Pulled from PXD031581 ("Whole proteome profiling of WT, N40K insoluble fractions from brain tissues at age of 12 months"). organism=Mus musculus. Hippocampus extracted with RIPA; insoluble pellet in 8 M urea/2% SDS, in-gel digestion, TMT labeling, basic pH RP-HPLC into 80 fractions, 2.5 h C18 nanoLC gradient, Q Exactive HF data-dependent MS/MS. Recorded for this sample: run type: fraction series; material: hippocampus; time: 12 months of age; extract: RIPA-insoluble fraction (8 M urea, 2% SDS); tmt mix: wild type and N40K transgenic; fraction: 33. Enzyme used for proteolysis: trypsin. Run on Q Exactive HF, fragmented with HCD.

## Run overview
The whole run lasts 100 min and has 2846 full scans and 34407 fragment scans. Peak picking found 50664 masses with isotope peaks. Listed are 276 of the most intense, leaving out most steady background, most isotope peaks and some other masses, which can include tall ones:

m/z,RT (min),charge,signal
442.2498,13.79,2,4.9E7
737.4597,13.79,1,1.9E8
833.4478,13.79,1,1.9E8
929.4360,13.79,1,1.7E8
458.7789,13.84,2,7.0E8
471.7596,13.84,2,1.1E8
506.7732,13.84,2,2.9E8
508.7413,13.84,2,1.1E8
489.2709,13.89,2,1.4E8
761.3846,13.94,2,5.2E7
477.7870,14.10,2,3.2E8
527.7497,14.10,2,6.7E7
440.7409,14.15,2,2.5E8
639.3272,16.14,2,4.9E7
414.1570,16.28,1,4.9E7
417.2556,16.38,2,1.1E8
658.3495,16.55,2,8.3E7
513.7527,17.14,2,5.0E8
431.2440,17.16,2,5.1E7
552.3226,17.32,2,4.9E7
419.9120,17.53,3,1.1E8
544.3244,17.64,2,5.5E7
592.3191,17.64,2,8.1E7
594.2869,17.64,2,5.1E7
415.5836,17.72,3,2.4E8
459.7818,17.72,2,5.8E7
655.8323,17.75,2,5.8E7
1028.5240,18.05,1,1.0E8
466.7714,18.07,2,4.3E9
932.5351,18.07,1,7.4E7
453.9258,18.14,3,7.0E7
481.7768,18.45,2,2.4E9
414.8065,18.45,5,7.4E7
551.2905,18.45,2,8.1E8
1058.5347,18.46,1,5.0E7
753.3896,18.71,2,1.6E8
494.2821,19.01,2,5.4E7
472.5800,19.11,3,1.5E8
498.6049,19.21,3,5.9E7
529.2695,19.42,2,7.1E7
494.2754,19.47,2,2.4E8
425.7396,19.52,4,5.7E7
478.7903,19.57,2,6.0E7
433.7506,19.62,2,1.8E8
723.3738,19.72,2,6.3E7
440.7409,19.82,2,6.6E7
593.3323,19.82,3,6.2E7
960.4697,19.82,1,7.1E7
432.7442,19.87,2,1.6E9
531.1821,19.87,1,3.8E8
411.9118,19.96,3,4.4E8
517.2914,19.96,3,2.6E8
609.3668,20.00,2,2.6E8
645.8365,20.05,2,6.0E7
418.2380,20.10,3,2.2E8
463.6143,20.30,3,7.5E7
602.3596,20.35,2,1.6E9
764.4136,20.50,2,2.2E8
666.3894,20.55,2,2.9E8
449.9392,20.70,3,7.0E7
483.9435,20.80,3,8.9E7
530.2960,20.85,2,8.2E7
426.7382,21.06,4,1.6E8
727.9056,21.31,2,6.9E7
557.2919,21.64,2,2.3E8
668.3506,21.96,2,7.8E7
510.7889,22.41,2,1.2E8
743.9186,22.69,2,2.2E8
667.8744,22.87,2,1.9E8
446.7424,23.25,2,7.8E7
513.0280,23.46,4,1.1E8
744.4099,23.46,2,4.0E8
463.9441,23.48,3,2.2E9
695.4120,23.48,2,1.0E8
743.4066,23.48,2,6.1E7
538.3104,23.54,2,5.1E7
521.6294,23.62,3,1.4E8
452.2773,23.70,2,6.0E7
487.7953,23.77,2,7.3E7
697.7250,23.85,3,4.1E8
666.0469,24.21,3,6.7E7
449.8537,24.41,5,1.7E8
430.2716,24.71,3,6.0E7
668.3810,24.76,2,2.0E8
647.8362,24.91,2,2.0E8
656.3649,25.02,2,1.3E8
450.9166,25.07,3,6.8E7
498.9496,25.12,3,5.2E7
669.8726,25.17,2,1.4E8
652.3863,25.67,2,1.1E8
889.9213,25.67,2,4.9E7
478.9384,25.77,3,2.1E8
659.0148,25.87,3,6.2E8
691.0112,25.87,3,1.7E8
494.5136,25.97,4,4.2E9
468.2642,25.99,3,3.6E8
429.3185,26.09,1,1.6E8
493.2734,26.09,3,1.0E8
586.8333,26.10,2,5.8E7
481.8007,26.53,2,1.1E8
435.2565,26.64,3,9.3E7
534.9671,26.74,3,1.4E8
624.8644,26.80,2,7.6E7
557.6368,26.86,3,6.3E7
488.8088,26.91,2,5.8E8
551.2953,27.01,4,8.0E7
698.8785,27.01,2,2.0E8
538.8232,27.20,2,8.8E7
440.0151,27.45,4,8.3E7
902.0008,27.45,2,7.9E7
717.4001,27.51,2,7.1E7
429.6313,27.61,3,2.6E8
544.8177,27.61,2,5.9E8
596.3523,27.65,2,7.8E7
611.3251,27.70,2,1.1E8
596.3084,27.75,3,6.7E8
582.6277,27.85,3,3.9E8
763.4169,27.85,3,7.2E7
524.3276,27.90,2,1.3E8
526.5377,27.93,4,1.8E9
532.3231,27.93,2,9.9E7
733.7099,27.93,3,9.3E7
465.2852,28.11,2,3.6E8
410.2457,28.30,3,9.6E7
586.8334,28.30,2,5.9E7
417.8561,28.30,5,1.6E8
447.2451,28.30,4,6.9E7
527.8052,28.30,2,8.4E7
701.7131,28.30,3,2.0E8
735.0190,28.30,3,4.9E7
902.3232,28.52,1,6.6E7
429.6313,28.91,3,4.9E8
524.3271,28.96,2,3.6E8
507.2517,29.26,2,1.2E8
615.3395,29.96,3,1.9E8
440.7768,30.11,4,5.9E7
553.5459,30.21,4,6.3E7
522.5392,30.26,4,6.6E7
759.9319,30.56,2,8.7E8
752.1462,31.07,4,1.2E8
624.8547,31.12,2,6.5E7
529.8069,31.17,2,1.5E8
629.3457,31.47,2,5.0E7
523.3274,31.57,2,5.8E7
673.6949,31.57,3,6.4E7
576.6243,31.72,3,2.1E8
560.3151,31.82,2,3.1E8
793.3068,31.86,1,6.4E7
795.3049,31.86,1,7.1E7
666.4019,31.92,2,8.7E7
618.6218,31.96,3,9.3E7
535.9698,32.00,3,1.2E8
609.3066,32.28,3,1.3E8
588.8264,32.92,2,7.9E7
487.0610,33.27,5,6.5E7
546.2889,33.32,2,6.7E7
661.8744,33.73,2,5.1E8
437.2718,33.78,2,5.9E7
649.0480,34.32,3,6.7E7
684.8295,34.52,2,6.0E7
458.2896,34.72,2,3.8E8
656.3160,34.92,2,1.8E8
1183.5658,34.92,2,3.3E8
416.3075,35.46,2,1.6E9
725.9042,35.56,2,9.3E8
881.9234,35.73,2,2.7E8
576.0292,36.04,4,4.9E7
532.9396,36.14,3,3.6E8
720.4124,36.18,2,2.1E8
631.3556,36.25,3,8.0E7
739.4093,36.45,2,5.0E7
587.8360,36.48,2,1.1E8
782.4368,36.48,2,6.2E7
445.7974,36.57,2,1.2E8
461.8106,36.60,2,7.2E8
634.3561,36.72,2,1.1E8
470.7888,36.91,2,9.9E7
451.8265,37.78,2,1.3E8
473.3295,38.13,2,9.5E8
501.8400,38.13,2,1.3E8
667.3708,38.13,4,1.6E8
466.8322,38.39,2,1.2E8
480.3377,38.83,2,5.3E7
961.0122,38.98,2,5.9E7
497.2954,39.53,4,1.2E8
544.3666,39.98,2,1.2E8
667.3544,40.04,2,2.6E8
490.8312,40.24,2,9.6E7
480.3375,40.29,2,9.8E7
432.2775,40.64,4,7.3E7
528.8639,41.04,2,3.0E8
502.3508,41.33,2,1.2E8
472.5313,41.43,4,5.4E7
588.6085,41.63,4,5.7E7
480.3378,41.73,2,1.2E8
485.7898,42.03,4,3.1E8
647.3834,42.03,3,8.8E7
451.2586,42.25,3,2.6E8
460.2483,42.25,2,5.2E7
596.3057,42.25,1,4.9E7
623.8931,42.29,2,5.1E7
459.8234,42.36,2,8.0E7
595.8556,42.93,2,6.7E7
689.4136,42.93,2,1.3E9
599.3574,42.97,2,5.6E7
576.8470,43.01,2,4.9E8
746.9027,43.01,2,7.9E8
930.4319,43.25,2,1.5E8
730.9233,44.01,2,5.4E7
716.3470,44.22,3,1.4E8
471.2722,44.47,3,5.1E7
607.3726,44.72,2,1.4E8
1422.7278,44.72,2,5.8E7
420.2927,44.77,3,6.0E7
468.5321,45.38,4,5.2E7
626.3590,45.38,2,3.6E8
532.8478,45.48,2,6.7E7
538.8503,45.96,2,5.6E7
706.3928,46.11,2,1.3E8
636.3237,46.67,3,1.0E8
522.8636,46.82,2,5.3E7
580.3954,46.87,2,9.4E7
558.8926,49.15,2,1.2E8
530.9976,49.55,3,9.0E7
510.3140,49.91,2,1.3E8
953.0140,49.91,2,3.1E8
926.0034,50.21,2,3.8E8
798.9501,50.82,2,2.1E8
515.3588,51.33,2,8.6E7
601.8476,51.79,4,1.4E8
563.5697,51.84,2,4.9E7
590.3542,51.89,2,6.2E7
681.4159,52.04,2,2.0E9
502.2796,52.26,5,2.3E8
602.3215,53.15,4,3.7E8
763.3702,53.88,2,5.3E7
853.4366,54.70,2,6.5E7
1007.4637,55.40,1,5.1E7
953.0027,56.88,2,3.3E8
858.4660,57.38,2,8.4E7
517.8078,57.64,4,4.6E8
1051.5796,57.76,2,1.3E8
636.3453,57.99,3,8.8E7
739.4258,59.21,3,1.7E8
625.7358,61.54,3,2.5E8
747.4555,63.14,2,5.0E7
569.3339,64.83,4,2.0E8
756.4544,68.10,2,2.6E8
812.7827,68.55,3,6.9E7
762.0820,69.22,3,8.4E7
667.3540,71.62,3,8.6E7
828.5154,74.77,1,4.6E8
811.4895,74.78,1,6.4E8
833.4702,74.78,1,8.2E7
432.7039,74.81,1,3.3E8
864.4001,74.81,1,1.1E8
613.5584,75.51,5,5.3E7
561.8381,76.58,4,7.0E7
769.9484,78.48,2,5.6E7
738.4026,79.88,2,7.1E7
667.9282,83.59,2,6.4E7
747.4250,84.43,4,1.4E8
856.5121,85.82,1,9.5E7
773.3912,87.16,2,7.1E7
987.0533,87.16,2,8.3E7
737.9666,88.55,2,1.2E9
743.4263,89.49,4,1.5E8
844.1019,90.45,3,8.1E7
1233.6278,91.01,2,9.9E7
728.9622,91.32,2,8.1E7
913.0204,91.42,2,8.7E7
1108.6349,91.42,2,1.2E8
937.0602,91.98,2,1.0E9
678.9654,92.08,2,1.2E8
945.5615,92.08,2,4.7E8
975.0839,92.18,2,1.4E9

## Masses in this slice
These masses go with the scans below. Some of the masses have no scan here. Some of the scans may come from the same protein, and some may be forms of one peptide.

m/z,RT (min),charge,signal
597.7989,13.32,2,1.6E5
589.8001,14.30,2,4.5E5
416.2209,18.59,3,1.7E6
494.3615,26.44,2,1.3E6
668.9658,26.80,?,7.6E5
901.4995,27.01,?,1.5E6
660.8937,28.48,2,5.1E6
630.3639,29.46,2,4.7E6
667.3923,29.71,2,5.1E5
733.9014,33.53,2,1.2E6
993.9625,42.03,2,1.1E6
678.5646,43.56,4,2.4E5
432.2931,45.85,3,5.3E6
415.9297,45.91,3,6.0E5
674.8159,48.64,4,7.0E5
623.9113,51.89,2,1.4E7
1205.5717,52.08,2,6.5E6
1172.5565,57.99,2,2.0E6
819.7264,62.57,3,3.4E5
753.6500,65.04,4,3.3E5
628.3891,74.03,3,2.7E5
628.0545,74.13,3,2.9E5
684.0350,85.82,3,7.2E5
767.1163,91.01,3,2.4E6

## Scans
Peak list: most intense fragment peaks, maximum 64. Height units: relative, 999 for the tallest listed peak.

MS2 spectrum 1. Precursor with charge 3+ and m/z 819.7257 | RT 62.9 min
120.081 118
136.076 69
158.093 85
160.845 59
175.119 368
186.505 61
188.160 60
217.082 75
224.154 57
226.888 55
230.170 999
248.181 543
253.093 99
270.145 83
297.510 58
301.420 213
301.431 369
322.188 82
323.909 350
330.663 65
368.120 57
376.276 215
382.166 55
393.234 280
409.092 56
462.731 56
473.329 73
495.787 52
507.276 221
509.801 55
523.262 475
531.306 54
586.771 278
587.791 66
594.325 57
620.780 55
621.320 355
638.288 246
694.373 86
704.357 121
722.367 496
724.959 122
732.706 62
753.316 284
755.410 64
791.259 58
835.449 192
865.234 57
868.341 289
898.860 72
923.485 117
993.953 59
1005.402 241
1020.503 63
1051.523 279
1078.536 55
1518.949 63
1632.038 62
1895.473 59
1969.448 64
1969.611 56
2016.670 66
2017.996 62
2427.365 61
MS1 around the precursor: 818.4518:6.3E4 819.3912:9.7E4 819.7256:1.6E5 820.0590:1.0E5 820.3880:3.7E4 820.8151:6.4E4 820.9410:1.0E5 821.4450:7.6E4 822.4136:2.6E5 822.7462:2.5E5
Annotation: 175.119: y1, 322.188: y2, 523.262: y4, 638.288: y5, 753.316: y6, 868.341: y7, 1005.402: y8, 393.234: b1, 507.276: b2, 621.320: b3, 722.367: b4, 835.449: b5, 1051.523: b7, 158.093: y1-17, 704.357: b4-18, 694.373: a4, 217.082: int(SE), 253.093: int(HD), 368.120: int(HDD), 120.081: immonium F, 136.076: immonium Y, 230.170: intact tag
Suggested sequence: [TMT6plex]-YNNTISELSSLHDDDSNFR as its M+1 isotope 99%
Protein: Immunoglobulin-like domain-containing receptor 2 (Ildr2, B5TVM2)

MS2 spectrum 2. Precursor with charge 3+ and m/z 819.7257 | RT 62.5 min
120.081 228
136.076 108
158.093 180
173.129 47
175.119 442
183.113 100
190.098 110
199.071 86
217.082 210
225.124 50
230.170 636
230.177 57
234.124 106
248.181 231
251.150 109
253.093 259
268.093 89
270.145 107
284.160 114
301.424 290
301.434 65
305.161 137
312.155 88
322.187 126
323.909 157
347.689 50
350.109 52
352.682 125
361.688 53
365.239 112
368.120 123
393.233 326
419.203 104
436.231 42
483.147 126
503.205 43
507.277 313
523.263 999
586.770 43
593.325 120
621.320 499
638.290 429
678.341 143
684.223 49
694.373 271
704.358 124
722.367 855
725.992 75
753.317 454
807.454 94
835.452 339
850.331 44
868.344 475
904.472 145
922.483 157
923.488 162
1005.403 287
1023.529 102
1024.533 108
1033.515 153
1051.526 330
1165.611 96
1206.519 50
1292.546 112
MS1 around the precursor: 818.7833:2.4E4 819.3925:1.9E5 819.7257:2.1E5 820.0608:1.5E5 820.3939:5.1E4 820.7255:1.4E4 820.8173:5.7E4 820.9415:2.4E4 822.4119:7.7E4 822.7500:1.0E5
Annotation: 175.119: y1, 322.187: y2, 436.231: y3, 523.263: y4, 638.290: y5, 753.317: y6, 868.344: y7, 1005.403: y8, 503.205: y8^2, 1292.546: y11, 393.233: b1, 507.277: b2, 621.320: b3, 722.367: b4, 835.452: b5, 922.483: b6, 1051.526: b7, 158.093: y1-17, 305.161: y2-17, 419.203: y3-17, 850.331: y7-18, 704.358: b4-18, 904.472: b6-18, 1033.515: b7-18, 365.239: a1, 593.325: a3, 694.373: a4, 807.454: a5, 1023.529: a7, 199.071: int(SE-18), 217.082: int(SE), 251.150: int(LH), 253.093: int(HD), 368.120: int(HDD), 483.147: int(HDDD), 120.081: immonium F, 136.076: immonium Y, 230.170: intact tag, 923.488: b6 isotope, 1024.533: a7 isotope
Suggested sequence: [TMT6plex]-YNNTISELSSLHDDDSNFR as its M+1 isotope 99%
Protein: Immunoglobulin-like domain-containing receptor 2 (Ildr2, B5TVM2)

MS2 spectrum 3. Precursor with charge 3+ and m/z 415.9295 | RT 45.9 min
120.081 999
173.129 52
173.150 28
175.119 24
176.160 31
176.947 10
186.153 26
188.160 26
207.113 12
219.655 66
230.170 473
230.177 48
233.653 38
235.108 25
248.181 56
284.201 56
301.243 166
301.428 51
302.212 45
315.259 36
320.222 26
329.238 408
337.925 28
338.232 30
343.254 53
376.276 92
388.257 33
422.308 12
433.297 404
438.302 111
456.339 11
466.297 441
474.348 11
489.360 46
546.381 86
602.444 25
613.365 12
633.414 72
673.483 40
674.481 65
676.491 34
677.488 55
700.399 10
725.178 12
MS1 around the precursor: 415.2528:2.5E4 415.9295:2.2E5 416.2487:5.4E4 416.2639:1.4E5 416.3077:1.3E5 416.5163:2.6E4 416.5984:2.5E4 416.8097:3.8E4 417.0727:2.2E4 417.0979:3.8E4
Annotation: 376.276: y1, 433.297: y2, 546.381: y3, 633.414: y4, 329.238: b1, 466.297: b2, 233.653: b2^2, 613.365: b3, 700.399: b4, 301.243: a1, 438.302: a2, 207.113: int(FS-28), 235.108: int(FS), 120.081: immonium F, 230.170: intact tag
Suggested sequence: [TMT6plex]-VHFSIGK[TMT6plex] 99%
Protein: E3 ubiquitin-protein ligase MYCBP2 (Mycbp2, Q7TPH6)

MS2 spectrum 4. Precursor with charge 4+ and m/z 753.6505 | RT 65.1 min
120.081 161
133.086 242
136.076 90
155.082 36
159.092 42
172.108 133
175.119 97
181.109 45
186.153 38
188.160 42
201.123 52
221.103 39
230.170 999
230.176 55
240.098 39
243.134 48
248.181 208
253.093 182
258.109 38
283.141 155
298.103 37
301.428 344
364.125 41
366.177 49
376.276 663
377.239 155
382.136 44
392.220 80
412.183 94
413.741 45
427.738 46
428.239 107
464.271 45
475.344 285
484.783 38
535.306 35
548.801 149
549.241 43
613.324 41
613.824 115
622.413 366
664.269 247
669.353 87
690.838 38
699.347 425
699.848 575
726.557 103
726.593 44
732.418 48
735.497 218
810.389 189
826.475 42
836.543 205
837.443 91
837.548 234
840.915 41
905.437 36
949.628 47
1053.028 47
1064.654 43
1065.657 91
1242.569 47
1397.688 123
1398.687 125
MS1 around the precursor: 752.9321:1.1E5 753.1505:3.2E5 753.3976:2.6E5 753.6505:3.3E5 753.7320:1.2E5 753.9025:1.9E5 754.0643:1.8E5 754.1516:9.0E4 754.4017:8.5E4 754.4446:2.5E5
Annotation: 376.276: y1, 475.344: y2, 622.413: y3, 735.497: y4, 836.543: y5, 949.628: y6, 1064.654: y7, 392.220: b5^2, 427.738: b6^2, 548.801: b8^2, 613.324: b9^2, 1397.688: b11, 699.347: b11^2, 669.353: b4-17, 837.443: b6-17, 690.838: b11-17^2, 283.141: int(PGQ), 364.125: int(EHD-18), 366.177: int(HDI), 382.136: int(EHD), 412.183: int(PGQE), 549.241: int(PGQEH), 664.269: int(PGQEHD), 120.081: immonium F, 230.170: intact tag, 428.239: b6^2 isotope, 613.824: b9^2 isotope, 699.848: b11^2 isotope, 837.548: y5 isotope, 1065.657: y7 isotope, 1398.687: b11 isotope
Suggested sequence: [TMT6plex]-RENGPALEEGDPGQEHDITLFVK[TMT6plex] as its M+2 isotope 95%
Protein: Chloride intracellular channel protein 6 (Clic6, Q8BHB9)

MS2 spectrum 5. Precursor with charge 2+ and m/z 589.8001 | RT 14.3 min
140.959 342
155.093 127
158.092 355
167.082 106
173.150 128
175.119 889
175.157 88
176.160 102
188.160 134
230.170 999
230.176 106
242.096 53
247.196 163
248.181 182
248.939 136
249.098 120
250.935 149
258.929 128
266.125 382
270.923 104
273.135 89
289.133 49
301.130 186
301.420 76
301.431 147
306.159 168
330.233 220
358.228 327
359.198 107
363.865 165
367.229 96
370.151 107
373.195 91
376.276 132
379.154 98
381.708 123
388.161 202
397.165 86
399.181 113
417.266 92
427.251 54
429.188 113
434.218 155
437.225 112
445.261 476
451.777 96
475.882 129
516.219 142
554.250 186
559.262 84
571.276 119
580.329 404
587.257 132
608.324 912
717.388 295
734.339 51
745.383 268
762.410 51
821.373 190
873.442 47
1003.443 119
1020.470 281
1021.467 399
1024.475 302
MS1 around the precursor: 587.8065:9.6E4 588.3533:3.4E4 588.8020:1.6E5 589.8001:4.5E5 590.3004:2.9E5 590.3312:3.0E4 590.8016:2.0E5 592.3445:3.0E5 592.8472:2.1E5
Annotation: 175.119: y1, 306.159: y2, 434.218: y3, 571.276: y4, 734.339: y5, 821.373: y6, 358.228: b1, 445.261: b2, 608.324: b3, 745.383: b4, 373.195: b4^2, 873.442: b5, 437.225: b5^2, 158.092: y1-17, 289.133: y2-17, 554.250: y4-17, 427.251: b2-18, 330.233: a1, 417.266: a2, 580.329: a3, 717.388: a4, 266.125: int(HQ), 273.135: int(YH-28), 301.130: int(YH), 370.151: int(SYH-18), 388.161: int(SYH), 397.165: int(HQM), 429.188: int(YHQ), 516.219: int(SYHQ), 230.170: intact tag
Suggested sequence: [TMT6plex]-QSYHQMR 99%
Protein: Immunoglobulin-like domain-containing receptor 2 (Ildr2, B5TVM2)

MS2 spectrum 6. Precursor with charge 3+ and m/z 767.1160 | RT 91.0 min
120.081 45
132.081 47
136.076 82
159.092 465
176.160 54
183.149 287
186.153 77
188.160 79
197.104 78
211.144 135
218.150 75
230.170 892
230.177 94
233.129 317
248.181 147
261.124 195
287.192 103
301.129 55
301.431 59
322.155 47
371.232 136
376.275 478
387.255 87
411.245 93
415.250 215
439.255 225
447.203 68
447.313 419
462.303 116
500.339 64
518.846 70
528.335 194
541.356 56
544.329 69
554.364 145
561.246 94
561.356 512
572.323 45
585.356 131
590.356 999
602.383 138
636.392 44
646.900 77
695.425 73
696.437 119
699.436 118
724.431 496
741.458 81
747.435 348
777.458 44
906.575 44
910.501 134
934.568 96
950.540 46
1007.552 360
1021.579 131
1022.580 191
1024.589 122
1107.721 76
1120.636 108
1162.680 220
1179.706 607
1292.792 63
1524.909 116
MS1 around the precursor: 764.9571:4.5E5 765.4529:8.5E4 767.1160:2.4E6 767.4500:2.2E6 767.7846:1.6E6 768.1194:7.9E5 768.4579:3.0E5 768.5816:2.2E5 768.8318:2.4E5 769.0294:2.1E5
Annotation: 376.275: y1, 447.313: y2, 561.356: y3, 747.435: y4, 910.501: y5, 1007.552: y6, 1120.636: y7, 287.192: b1, 415.250: b2, 528.335: b3, 585.356: b4, 741.458: b5, 371.232: b5^2, 1179.706: b9, 590.356: b9^2, 1292.792: b10, 646.900: b10^2, 695.425: b11^2, 544.329: y3-17, 724.431: b5-17, 411.245: b6-17^2, 934.568: b7-17, 1162.680: b9-17, 387.255: a2, 500.339: a3, 183.149: int(PI-28), 211.144: int(PI), 233.129: int(PY-28), 261.124: int(PY), 301.129: int(WN), 439.255: int(PILD), 447.203: int(PYW), 561.246: int(PYWN), 136.076: immonium Y, 159.092: immonium W, 230.170: intact tag
Suggested sequence: [TMT6plex]-GQLGRPILDIPYWNAK[TMT6plex] 99%
Protein: E3 ubiquitin-protein ligase MYCBP2 (Mycbp2, Q7TPH6)

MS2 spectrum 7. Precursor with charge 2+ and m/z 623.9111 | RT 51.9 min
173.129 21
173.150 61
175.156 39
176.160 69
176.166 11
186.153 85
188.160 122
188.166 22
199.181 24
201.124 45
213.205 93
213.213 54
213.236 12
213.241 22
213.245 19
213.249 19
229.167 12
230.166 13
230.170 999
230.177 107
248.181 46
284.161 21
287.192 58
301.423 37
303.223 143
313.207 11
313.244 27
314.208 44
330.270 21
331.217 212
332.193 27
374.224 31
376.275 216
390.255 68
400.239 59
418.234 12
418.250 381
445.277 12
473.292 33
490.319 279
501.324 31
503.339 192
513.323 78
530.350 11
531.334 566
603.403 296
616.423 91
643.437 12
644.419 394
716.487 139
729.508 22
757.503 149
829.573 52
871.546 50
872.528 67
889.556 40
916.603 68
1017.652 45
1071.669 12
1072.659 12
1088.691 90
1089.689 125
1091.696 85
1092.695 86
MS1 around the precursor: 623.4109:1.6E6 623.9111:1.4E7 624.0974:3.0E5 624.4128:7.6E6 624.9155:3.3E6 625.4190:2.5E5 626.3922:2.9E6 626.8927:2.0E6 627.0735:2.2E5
Annotation: 376.275: y1, 490.319: y2, 603.403: y3, 716.487: y4, 829.573: y5, 916.603: y6, 331.217: b1, 418.250: b2, 531.334: b3, 644.419: b4, 757.503: b5, 871.546: b6, 473.292: y2-17, 400.239: b2-18, 513.323: b3-18, 303.223: a1, 390.255: a2, 503.339: a3, 616.423: a4, 729.508: a5, 173.129: int(SL-28), 201.124: int(SL), 314.208: int(SLI), 230.170: intact tag
Suggested sequence: [TMT6plex]-TSLILNK[TMT6plex] 99%
Protein: E3 ubiquitin-protein ligase MYCBP2 (Mycbp2, Q7TPH6)

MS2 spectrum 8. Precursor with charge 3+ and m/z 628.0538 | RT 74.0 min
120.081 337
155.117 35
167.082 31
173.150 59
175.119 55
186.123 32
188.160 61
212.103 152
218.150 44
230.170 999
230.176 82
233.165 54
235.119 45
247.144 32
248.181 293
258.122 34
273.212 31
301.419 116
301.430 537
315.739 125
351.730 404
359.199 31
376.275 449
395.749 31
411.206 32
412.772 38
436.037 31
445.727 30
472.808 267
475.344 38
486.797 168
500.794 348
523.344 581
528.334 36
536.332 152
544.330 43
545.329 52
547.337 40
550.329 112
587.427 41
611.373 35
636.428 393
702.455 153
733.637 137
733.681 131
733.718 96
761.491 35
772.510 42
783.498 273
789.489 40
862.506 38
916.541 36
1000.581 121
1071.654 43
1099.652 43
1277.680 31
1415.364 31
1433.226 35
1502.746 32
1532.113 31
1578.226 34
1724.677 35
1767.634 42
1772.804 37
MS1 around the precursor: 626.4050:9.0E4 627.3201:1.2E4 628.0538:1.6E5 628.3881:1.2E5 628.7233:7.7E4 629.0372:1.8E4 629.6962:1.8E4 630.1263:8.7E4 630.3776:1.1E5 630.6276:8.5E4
Annotation: 376.275: y1, 523.344: y2, 636.428: y3, 783.498: y4, 547.337: y7^2, 587.427: b1, 702.455: b2, 351.730: b2^2, 789.489: b3, 1000.581: b5, 500.794: b5^2, 1099.652: b6, 550.329: b6^2, 761.491: a3, 1071.654: a6, 212.103: int(PN), 247.144: int(VF), 120.081: immonium F, 230.170: intact tag
Suggested sequence: [TMT6plex]-K[TMT6plex]DSPNVFLFK[TMT6plex] 99%
Protein: Cannabinoid receptor 1 (Cnr1, P47746)

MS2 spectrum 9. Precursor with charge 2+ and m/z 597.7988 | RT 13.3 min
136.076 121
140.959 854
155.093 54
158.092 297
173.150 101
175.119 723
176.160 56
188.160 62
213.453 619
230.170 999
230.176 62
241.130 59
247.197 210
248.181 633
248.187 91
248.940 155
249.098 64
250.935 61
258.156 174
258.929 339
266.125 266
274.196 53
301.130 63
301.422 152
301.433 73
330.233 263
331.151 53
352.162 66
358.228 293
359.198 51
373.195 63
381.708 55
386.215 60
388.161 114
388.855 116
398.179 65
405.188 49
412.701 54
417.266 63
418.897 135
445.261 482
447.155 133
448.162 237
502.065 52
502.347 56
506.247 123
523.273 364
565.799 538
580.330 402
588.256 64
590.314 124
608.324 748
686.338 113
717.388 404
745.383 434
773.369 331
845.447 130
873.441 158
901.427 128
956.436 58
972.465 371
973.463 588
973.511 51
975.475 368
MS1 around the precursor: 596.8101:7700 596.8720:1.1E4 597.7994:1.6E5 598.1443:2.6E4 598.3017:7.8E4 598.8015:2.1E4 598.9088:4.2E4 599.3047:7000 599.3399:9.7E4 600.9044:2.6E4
Compared with scan 5, the neutral mass is about 16.00 Da heavier. Recurring here: that scan's b1, b2, b3, b4, b4^2, b5 and y1.
Annotation: 175.119: y1, 358.228: b1, 445.261: b2, 608.324: b3, 745.383: b4, 373.195: b4^2, 873.441: b5, 158.092: y1-17, 258.156: y2-64, 386.215: y3-64, 523.273: y4-64, 686.338: y5-64, 773.369: y6-64, 590.314: b3-18, 330.233: a1, 417.266: a2, 580.330: a3, 717.388: a4, 845.447: a5, 565.799: precursor-64^2, 388.161: int(SYH), 136.076: immonium Y, 230.170: intact tag
Suggested sequence: [TMT6plex]-QSYHQM[Oxidation]R 98%
Protein: Immunoglobulin-like domain-containing receptor 2 (Ildr2, B5TVM2)

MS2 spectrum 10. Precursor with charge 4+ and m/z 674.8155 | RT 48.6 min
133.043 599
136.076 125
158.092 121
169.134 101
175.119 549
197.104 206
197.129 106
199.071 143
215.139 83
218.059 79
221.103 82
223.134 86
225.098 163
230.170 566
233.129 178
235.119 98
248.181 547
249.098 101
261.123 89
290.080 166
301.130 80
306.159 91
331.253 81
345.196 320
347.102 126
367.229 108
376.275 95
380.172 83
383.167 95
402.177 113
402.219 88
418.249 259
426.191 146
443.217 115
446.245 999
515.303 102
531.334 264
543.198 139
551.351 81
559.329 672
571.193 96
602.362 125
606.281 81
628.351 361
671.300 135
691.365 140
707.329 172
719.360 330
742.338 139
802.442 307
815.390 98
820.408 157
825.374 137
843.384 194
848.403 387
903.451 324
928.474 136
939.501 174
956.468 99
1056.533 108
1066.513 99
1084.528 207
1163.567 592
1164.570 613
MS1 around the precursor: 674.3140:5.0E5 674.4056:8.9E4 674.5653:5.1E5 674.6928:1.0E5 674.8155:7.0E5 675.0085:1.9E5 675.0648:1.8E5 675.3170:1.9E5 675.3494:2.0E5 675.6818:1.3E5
Annotation: 175.119: y1, 306.159: y2, 443.217: y3, 606.281: y4, 707.329: y5, 903.451: y7, 1066.513: y8, 1163.567: y9, 345.196: b1, 446.245: b2, 559.329: b3, 719.360: b4, 848.403: b5, 158.092: y1-17, 426.191: y3-17, 418.249: a2, 531.334: a3, 691.365: a4, 820.408: a5, 169.134: int(PV-28), 197.104: int(SH-28), 197.129: int(PV), 215.139: int(TI), 218.059: int(C[Carbamidomethyl]G), 225.098: int(SH), 233.129: int(PY-28), 235.119: int(HP), 261.123: int(PY), 290.080: int(C[Carbamidomethyl]E), 301.130: int(YH), 347.102: int(C[Carbamidomethyl]GE), 402.177: int(TYH), 133.043: immonium C(cam), 136.076: immonium Y, 230.170: intact tag, 1164.570: y9 isotope
Suggested sequence: [TMT6plex]-DTIC[Carbamidomethyl]ELC[Carbamidomethyl]GESHPYPVTYHMR as its M+2 isotope 99%
Protein: E3 ubiquitin-protein ligase MYCBP2 (Mycbp2, Q7TPH6)

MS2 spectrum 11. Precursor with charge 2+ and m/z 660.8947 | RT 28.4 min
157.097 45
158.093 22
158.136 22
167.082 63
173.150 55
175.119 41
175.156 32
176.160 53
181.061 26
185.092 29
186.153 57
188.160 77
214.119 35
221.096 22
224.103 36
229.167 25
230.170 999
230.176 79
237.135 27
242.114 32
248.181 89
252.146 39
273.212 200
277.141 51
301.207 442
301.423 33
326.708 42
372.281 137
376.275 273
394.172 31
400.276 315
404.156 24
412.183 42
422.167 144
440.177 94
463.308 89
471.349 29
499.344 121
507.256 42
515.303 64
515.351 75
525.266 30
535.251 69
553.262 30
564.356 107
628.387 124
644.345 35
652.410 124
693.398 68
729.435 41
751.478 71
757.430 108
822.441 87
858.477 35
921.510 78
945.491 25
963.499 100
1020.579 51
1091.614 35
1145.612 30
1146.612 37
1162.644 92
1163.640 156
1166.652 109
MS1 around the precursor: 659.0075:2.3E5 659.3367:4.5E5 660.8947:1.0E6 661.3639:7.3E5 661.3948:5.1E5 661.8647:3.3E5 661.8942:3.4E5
Annotation: 376.275: y1, 463.308: y2, 564.356: y3, 693.398: y4, 822.441: y5, 921.510: y6, 1020.579: y7, 301.207: b1, 400.276: b2, 499.344: b3, 628.387: b4, 757.430: b5, 858.477: b6, 273.212: a1, 372.281: a2, 471.349: a3, 729.435: a5, 230.170: intact tag
Suggested sequence: [TMT6plex]-AVVEETSK[TMT6plex] 99%
Protein: E3 ubiquitin-protein ligase MYCBP2 (Mycbp2, Q7TPH6)

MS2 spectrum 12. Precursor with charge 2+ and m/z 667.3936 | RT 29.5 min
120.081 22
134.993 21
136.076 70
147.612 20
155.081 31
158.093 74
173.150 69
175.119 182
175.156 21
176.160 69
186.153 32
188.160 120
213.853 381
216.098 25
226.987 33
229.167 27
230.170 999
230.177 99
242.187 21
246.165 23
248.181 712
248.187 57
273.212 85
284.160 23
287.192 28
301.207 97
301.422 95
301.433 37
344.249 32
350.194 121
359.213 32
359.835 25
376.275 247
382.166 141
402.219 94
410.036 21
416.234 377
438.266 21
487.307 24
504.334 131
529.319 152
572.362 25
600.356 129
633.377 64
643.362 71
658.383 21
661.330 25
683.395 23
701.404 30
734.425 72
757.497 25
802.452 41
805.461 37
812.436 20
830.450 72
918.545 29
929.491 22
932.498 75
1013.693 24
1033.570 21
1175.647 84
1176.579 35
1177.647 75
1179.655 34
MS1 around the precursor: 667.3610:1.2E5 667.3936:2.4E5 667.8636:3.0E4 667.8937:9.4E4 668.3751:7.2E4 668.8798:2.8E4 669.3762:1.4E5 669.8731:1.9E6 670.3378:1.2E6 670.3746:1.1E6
Annotation: 376.275: y1, 504.334: y2, 633.377: y3, 734.425: y4, 805.461: y5, 918.545: y6, 1033.570: y7, 301.207: b1, 416.234: b2, 529.319: b3, 600.356: b4, 701.404: b5, 830.450: b6, 487.307: y2-17, 683.395: b5-18, 812.436: b6-18, 273.212: a1, 572.362: a4, 802.452: a6, 658.383: precursor-18^2, 230.170: intact tag
Suggested sequence: [TMT6plex]-ADLATEQK[TMT6plex] 99%
Protein: Bystin (Bysl, O54825)

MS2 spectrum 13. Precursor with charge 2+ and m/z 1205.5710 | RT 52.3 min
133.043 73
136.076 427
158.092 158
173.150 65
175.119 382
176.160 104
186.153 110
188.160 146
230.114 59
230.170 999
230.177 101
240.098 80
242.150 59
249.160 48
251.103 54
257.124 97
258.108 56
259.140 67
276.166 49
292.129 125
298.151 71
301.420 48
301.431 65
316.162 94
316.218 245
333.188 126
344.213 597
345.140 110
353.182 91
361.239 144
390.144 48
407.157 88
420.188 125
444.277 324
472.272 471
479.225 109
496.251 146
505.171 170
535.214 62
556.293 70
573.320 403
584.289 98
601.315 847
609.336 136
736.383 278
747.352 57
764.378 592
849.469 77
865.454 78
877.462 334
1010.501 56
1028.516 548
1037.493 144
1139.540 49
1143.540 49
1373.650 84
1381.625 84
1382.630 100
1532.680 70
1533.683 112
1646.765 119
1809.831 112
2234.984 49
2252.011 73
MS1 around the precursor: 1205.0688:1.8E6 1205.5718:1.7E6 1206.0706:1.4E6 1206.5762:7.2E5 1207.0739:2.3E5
Annotation: 175.119: y1, 276.166: y2, 333.188: y3, 496.251: y4, 609.336: y5, 865.454: y7, 1028.516: y8, 1143.540: y9, 1532.680: y12, 344.213: b1, 472.272: b2, 601.315: b3, 764.378: b4, 877.462: b5, 1037.493: b6, 1381.625: b9, 158.092: y1-17, 259.140: y2-17, 316.162: y3-17, 479.225: y4-17, 1010.501: y8-18, 584.289: b3-17, 747.352: b4-17, 316.218: a1, 444.277: a2, 573.320: a3, 736.383: a4, 849.469: a5, 230.114: int(TQ), 240.098: int(QE-18), 242.150: int(QL), 257.124: int(QQ), 258.108: int(QE), 292.129: int(YQ), 345.140: int(TQD), 390.144: int(C[Carbamidomethyl]TQ), 407.157: int(QDY), 420.188: int(YQQ), 505.171: int(C[Carbamidomethyl]TQD), 535.214: int(QDYQ), 133.043: immonium C(cam), 136.076: immonium Y, 230.170: intact tag, 1382.630: b9 isotope, 1533.683: y12 isotope
Suggested sequence: [TMT6plex]-NQEYIC[Carbamidomethyl]TQDYQQLYGTR as its M+1 isotope 70% or [TMT6plex]-NQEYIC[Carbamidomethyl]TQ[Deamidated]DYQQLYGTR 15%
Protein: Actin-binding LIM protein 3 (Ablim3, Q69ZX8)

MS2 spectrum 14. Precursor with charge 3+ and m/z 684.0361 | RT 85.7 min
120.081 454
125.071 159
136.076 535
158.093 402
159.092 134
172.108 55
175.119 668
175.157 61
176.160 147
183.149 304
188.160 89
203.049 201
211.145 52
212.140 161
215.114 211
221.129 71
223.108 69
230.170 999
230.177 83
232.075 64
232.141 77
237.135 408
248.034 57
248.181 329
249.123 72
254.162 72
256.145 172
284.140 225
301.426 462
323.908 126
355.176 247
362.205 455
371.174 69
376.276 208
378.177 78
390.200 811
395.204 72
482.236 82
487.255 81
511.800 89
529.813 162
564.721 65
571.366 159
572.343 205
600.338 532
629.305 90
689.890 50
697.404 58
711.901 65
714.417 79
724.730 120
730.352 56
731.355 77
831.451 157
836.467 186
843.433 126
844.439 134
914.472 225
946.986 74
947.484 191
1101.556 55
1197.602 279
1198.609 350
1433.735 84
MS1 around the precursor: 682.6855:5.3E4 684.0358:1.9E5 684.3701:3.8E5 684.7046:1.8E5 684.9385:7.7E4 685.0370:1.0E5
Annotation: 175.119: y1, 232.141: y2, 395.204: y3, 482.236: y4, 629.305: y5, 730.352: y6, 843.433: y7, 914.472: y8, 1197.602: y10, 390.200: b1, 487.255: b2, 600.338: b3, 158.093: y1-17, 215.114: y2-17, 378.177: y3-17, 1433.735: y12-17, 836.467: b5-17, 362.205: a1, 572.343: a3, 183.149: int(PL-28), 211.145: int(PL), 221.129: int(TF-28), 249.123: int(TF), 254.162: int(PR), 256.145: int(PW-28), 284.140: int(PW), 355.176: int(PWA), 120.081: immonium F, 136.076: immonium Y, 159.092: immonium W, 230.170: intact tag, 844.439: y7 isotope, 1198.609: y10 isotope
Suggested sequence: [TMT6plex]-C[Carbamidomethyl]PLPRPWALTFSYGR 99%
Protein: Fructose-bisphosphate aldolase C (Aldoc, P05063)

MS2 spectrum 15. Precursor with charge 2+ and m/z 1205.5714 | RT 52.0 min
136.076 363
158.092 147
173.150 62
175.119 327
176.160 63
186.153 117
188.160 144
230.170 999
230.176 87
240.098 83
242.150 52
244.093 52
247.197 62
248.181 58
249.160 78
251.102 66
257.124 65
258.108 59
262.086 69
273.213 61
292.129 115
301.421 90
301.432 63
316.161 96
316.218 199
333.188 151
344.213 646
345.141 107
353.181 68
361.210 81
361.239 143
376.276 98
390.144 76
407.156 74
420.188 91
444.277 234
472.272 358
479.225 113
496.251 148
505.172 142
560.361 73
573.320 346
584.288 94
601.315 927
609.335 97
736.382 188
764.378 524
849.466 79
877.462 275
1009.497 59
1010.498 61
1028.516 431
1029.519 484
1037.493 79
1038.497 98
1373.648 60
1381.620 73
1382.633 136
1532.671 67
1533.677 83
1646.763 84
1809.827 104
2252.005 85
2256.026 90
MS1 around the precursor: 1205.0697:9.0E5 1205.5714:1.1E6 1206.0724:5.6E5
Annotation: 175.119: y1, 333.188: y3, 496.251: y4, 609.335: y5, 1028.516: y8, 1533.677: y12, 1646.763: y13, 1809.827: y14, 344.213: b1, 472.272: b2, 601.315: b3, 764.378: b4, 877.462: b5, 1037.493: b6, 158.092: y1-17, 316.161: y3-17, 479.225: y4-17, 1010.498: y8-18, 584.288: b3-17, 316.218: a1, 444.277: a2, 573.320: a3, 736.382: a4, 849.466: a5, 1009.497: a6, 240.098: int(QE-18), 242.150: int(QL), 257.124: int(QQ), 258.108: int(QE), 262.086: int(C[Carbamidomethyl]T), 292.129: int(YQ), 407.156: int(DYQ), 420.188: int(YQQ), 136.076: immonium Y, 230.170: intact tag, 1029.519: y8 isotope, 1038.497: b6 isotope
Suggested sequence: [TMT6plex]-NQEYIC[Carbamidomethyl]TQ[Deamidated]DYQQLYGTR 70% or [TMT6plex]-NQEYIC[Carbamidomethyl]TQDYQQLYGTR as its M+1 isotope 25%
Protein: Actin-binding LIM protein 3 (Ablim3, Q69ZX8)

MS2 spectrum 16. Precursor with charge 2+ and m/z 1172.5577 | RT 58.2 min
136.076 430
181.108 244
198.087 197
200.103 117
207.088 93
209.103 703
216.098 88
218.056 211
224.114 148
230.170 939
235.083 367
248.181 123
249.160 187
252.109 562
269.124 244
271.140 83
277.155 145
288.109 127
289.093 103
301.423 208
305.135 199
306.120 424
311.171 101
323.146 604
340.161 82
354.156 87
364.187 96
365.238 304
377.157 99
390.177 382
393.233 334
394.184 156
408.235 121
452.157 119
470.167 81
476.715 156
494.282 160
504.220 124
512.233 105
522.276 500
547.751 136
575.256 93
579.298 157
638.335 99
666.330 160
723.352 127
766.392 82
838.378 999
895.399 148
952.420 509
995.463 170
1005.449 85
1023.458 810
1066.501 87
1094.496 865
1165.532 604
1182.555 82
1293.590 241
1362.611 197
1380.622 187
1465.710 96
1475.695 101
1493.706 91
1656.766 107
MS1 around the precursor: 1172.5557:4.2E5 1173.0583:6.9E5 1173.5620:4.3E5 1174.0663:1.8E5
Annotation: 390.177: y3, 504.220: y4, 575.256: y5, 393.233: b1, 522.276: b2, 579.298: b3, 666.330: b4, 723.352: b5, 838.378: b6, 895.399: b7, 952.420: b8, 1023.458: b9, 1094.496: b10, 1165.532: b11, 1293.590: b12, 1380.622: b13, 1493.706: b14, 1656.766: b15, 1005.449: b9-18, 1362.611: b13-18, 1475.695: b14-18, 365.238: a1, 494.282: a2, 638.335: a4, 995.463: a9, 1066.501: a10, 1465.710: a14, 181.108: int(HA-28), 198.087: int(QS-18), 200.103: int(AQ), 209.103: int(HA), 216.098: int(QS), 224.114: int(NH-28), 249.160: int(LY-28), 252.109: int(NH), 271.140: int(AAQ), 277.155: int(LY), 323.146: int(ANH), 364.187: int(SLY), 394.184: int(ANHA), 136.076: immonium Y, 230.170: intact tag
Suggested sequence: [TMT6plex]-YEGSGDGGAAAQSLYIANHAY 99%
Protein: Fructose-bisphosphate aldolase C (Aldoc, P05063)

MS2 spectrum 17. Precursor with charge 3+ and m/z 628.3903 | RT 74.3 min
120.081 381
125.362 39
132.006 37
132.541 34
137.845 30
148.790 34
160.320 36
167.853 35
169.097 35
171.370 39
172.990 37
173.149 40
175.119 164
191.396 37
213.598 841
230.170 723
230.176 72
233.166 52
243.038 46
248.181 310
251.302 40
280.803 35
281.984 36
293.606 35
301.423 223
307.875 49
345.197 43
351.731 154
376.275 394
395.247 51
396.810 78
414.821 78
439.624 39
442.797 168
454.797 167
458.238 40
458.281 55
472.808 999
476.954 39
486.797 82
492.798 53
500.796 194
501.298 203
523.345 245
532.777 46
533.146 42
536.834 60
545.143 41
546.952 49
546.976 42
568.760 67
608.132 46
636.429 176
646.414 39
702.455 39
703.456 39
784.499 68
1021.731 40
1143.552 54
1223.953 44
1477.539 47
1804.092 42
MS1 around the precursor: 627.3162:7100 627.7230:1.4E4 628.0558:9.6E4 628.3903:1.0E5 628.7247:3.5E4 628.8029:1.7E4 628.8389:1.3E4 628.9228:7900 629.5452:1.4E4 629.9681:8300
Annotation: 376.275: y1, 523.345: y2, 636.429: y3, 702.455: b2, 351.731: b2^2, 395.247: b3^2, 500.796: b5^2, 458.238: int(PNVF), 120.081: immonium F, 230.170: intact tag, 501.298: b5^2 isotope, 703.456: b2 isotope
Suggested sequence: [TMT6plex]-K[TMT6plex]DSPNVFLFK[TMT6plex] as its M+1 isotope 98%
Protein: Cannabinoid receptor 1 (Cnr1, P47746)

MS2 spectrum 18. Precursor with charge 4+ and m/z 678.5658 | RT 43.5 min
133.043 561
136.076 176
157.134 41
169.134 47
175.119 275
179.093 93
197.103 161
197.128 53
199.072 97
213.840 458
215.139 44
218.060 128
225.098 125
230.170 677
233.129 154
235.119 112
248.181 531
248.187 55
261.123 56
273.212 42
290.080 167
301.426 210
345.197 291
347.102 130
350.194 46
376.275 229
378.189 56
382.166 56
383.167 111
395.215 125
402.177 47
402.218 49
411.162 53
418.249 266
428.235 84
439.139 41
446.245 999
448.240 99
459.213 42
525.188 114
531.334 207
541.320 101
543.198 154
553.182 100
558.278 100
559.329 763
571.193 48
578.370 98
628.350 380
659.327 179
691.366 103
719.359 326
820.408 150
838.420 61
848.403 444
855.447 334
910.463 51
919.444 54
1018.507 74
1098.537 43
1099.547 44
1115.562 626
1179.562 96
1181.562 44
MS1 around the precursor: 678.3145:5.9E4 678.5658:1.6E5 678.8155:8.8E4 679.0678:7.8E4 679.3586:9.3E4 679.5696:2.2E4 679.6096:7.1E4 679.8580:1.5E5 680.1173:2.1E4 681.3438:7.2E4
Annotation: 175.119: y1, 459.213: y3, 919.444: y7, 1179.562: y9, 345.197: b1, 446.245: b2, 559.329: b3, 719.359: b4, 848.403: b5, 395.215: y3-64, 558.278: y4-64, 659.327: y5-64, 855.447: y7-64, 1018.507: y8-64, 1115.562: y9-64, 428.235: b2-18, 541.320: b3-18, 418.249: a2, 531.334: a3, 691.366: a4, 820.408: a5, 347.102: int(C[Carbamidomethyl]GE), 402.177: int(TYH), 411.162: int(GESH), 133.043: immonium C(cam), 136.076: immonium Y, 230.170: intact tag
Suggested sequence: [TMT6plex]-DTIC[Carbamidomethyl]ELC[Carbamidomethyl]GESHPYPVTYHM[Oxidation]R as its M+1 isotope 85%
Protein: E3 ubiquitin-protein ligase MYCBP2 (Mycbp2, Q7TPH6)

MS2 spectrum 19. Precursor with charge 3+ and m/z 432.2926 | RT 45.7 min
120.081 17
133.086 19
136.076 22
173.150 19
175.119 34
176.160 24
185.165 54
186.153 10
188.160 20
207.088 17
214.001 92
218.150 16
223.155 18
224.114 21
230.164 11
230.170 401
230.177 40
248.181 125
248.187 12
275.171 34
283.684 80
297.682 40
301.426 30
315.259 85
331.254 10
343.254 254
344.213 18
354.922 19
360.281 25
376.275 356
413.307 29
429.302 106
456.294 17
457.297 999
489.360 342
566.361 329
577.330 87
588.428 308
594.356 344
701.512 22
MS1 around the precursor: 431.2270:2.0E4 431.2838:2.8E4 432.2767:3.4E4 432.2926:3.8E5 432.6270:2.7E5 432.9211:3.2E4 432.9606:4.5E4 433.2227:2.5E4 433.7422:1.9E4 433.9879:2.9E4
Annotation: 376.275: y1, 489.360: y2, 588.428: y3, 701.512: y4, 343.254: b1, 457.297: b2, 594.356: b3, 297.682: b3^2, 577.330: b3-17, 315.259: a1, 429.302: a2, 566.361: a3, 230.170: intact tag
Suggested sequence: [TMT6plex]-INHIVLK[TMT6plex] 99%
Protein: E3 ubiquitin-protein ligase MYCBP2 (Mycbp2, Q7TPH6)

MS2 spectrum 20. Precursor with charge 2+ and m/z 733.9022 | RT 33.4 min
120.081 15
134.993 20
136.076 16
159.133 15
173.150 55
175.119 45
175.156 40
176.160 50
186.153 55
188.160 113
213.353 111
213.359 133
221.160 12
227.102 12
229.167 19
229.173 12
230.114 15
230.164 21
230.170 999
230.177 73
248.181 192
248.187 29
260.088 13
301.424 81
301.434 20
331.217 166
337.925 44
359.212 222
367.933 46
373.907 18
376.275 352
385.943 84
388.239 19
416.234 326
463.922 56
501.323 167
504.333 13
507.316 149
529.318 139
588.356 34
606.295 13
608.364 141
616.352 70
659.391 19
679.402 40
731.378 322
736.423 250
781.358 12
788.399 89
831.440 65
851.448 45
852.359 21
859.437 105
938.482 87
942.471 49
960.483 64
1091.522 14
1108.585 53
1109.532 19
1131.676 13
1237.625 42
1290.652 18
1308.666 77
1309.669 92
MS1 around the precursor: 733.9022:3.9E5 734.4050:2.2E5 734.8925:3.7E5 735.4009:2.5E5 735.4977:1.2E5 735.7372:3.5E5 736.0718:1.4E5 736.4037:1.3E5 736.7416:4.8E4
Annotation: 376.275: y1, 507.316: y2, 608.364: y3, 679.402: y4, 736.423: y5, 851.448: y6, 938.482: y7, 1108.585: y9, 359.212: b1, 416.234: b2, 529.318: b3, 616.352: b4, 731.378: b5, 788.399: b6, 859.437: b7, 960.483: b8, 1091.522: b9, 942.471: b8-18, 331.217: a1, 388.239: a2, 501.323: a3, 588.356: a4, 831.440: a7, 230.114: int(GAT), 260.088: int(SDG), 230.170: intact tag
Suggested sequence: [TMT6plex]-EGISDGATMK[TMT6plex] 99%
Protein: RAC-beta serine/threonine-protein kinase (Akt2, Q60823)

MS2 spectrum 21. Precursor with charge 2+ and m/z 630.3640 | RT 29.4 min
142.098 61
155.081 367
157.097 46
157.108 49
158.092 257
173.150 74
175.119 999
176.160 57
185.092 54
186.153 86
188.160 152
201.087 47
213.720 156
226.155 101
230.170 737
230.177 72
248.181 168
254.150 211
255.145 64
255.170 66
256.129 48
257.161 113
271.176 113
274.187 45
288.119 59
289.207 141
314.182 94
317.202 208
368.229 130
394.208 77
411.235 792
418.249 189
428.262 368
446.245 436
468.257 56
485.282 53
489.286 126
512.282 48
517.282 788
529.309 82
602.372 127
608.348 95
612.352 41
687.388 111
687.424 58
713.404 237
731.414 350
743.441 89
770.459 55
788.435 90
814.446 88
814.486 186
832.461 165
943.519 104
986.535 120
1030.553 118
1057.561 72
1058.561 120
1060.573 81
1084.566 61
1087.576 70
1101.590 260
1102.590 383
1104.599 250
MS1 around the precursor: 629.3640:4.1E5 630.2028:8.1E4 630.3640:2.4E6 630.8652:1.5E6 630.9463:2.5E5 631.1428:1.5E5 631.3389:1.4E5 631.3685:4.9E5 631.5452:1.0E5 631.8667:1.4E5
Annotation: 175.119: y1, 274.187: y2, 428.262: y4, 529.309: y5, 743.441: y7, 814.486: y8, 943.519: y9, 317.202: b1, 446.245: b2, 517.282: b3, 731.414: b5, 832.461: b6, 986.535: b8, 157.108: y1-18, 158.092: y1-17, 257.161: y2-17, 314.182: y3-17, 411.235: y4-17, 512.282: y5-17, 612.352: b4-18, 713.404: b5-18, 814.446: b6-18, 289.207: a1, 418.249: a2, 489.286: a3, 155.081: int(PG), 157.097: int(GV), 201.087: int(EA), 254.150: int(PGV), 256.129: int(TPG), 230.170: intact tag
Suggested sequence: [TMT6plex]-SEAITTPGVR 99%
Protein: E3 ubiquitin-protein ligase MYCBP2 (Mycbp2, Q7TPH6)

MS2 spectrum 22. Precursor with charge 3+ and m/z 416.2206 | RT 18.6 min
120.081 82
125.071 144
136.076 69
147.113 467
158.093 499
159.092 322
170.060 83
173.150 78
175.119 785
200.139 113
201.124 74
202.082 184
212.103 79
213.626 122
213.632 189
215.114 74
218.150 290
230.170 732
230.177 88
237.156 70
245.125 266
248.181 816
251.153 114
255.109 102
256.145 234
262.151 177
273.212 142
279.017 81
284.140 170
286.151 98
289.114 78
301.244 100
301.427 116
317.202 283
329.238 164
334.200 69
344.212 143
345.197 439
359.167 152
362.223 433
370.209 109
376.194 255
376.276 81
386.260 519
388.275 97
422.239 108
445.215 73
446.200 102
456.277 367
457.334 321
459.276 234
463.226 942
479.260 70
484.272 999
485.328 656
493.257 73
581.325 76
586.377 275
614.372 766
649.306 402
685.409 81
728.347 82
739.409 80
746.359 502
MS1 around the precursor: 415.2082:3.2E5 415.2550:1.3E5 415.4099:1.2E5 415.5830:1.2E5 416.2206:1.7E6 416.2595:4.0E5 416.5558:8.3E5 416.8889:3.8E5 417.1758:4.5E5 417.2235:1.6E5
Annotation: 175.119: y1, 262.151: y2, 376.194: y3, 463.226: y4, 649.306: y5, 746.359: y6, 345.197: b1, 251.153: b2^2, 493.257: b6^2, 158.093: y1-17, 245.125: y2-17, 359.167: y3-17, 445.215: y4-18, 446.200: y4-17, 728.347: y6-18, 484.272: b2-17, 581.325: b3-17, 317.202: a1, 202.082: int(SN), 256.145: int(PW-28), 284.140: int(PW), 289.114: int(SNS), 159.092: immonium W, 230.170: intact tag
Suggested sequence: [TMT6plex]-DRPWSNSR 99%
Protein: CDC42 small effector protein 1 (Cdc42se1, Q8BHL7)

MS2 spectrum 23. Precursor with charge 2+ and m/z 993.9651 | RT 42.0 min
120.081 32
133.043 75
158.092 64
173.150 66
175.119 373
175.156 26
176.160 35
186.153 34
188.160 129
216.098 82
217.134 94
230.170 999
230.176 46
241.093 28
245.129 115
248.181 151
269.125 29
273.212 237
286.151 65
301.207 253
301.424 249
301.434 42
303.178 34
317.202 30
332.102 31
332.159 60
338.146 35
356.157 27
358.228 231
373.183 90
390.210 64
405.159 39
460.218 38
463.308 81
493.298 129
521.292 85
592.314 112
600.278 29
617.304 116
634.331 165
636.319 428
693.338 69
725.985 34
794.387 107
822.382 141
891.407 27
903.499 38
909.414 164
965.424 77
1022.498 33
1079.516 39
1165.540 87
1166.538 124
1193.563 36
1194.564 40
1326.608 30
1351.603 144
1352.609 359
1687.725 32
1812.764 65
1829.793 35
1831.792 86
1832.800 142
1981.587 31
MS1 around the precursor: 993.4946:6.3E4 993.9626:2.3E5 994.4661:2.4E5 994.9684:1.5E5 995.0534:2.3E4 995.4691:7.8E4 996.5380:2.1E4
Annotation: 175.119: y1, 303.178: y2, 390.210: y3, 634.331: y5, 965.424: y8, 1165.540: y10, 1351.603: y12, 301.207: b1, 358.228: b2, 521.292: b3, 636.319: b4, 693.338: b5, 822.382: b6, 909.414: b7, 1022.498: b8, 1079.516: b9, 1193.563: b10, 158.092: y1-17, 286.151: y2-17, 373.183: y3-17, 617.304: y5-17, 891.407: b7-18, 273.212: a1, 493.298: a3, 794.387: a6, 216.098: int(SQ), 217.134: int(PF-28), 245.129: int(PF), 332.102: int(GNC[Carbamidomethyl]), 332.159: int(PFS), 405.159: int(C[Carbamidomethyl]PF), 460.218: int(PFSQ), 120.081: immonium F, 133.043: immonium C(cam), 230.170: intact tag, 1166.538: y10 isotope, 1194.564: b10 isotope
Suggested sequence: [TMT6plex]-AGYDGESIGNC[Carbamidomethyl]PFSQR 99%
Protein: Chloride intracellular channel protein 6 (Clic6, Q8BHB9)

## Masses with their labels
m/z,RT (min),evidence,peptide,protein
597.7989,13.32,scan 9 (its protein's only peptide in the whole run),[TMT6plex]-QSYHQM[Oxidation]R,Ildr2 (rests on one peptide)
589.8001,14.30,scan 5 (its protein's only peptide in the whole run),[TMT6plex]-QSYHQMR,Ildr2 (rests on one peptide)
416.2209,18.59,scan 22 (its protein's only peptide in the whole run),[TMT6plex]-DRPWSNSR,Cdc42se1 (rests on one peptide)
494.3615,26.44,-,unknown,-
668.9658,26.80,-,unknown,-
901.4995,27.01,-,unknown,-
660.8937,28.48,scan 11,[TMT6plex]-AVVEETSK[TMT6plex],Mycbp2
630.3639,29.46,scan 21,[TMT6plex]-SEAITTPGVR,Mycbp2
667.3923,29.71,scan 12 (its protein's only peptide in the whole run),[TMT6plex]-ADLATEQK[TMT6plex],Bysl (rests on one peptide)
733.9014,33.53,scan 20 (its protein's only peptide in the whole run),[TMT6plex]-EGISDGATMK[TMT6plex],Akt2 (rests on one peptide)
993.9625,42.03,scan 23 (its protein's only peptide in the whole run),[TMT6plex]-AGYDGESIGNC[Carbamidomethyl]PFSQR,Clic6 (rests on one peptide)
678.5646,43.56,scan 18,[TMT6plex]-DTIC[Carbamidomethyl]ELC[Carbamidomethyl]GESHPYPVTYHM[Oxidation]R as its M+1 isotope,Mycbp2
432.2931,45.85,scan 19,[TMT6plex]-INHIVLK[TMT6plex],Mycbp2
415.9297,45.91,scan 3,[TMT6plex]-VHFSIGK[TMT6plex],Mycbp2
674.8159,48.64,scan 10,[TMT6plex]-DTIC[Carbamidomethyl]ELC[Carbamidomethyl]GESHPYPVTYHMR as its M+2 isotope,Mycbp2
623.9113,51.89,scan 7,[TMT6plex]-TSLILNK[TMT6plex],Mycbp2
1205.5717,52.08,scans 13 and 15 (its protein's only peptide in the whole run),[TMT6plex]-NQEYIC[Carbamidomethyl]TQDYQQLYGTR as its M+1 isotope (uncertain),Ablim3 (rests on one peptide)
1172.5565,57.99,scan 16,[TMT6plex]-YEGSGDGGAAAQSLYIANHAY,Aldoc
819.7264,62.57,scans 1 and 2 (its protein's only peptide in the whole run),[TMT6plex]-YNNTISELSSLHDDDSNFR as its M+1 isotope,Ildr2 (rests on one peptide)
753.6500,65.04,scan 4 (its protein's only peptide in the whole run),[TMT6plex]-RENGPALEEGDPGQEHDITLFVK[TMT6plex] as its M+2 isotope,Clic6 (rests on one peptide)
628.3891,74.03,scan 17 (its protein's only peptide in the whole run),[TMT6plex]-K[TMT6plex]DSPNVFLFK[TMT6plex] as its M+1 isotope,Cnr1 (rests on one peptide)
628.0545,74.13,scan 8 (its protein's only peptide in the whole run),[TMT6plex]-K[TMT6plex]DSPNVFLFK[TMT6plex],Cnr1 (rests on one peptide)
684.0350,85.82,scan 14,[TMT6plex]-C[Carbamidomethyl]PLPRPWALTFSYGR,Aldoc
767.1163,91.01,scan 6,[TMT6plex]-GQLGRPILDIPYWNAK[TMT6plex],Mycbp2

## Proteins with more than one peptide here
- Scans 1, 2, 5 and 9: 2 peptides of Immunoglobulin-like domain-containing receptor 2 (Ildr2, B5TVM2). These scans cover residues 347-372 of its 661 residues.
- Scans 3, 6, 7, 10, 11, 18, 19 and 21: 7 peptides of E3 ubiquitin-protein ligase MYCBP2 (Mycbp2, Q7TPH6). These scans cover residues 1021-1036, 1486-1493, 2267-2273, 3039-3045, 3310-3329, 4553-4559 and 4588-4597 of its 4749 residues.
- Scans 4 and 23: 2 peptides of Chloride intracellular channel protein 6 (Clic6, Q8BHB9). These scans cover residues 346-384 of its 596 residues.
- Scans 14 and 16: 2 peptides of Fructose-bisphosphate aldolase C (Aldoc, P05063). These scans cover residues 290-304 and 343-363 of its 363 residues.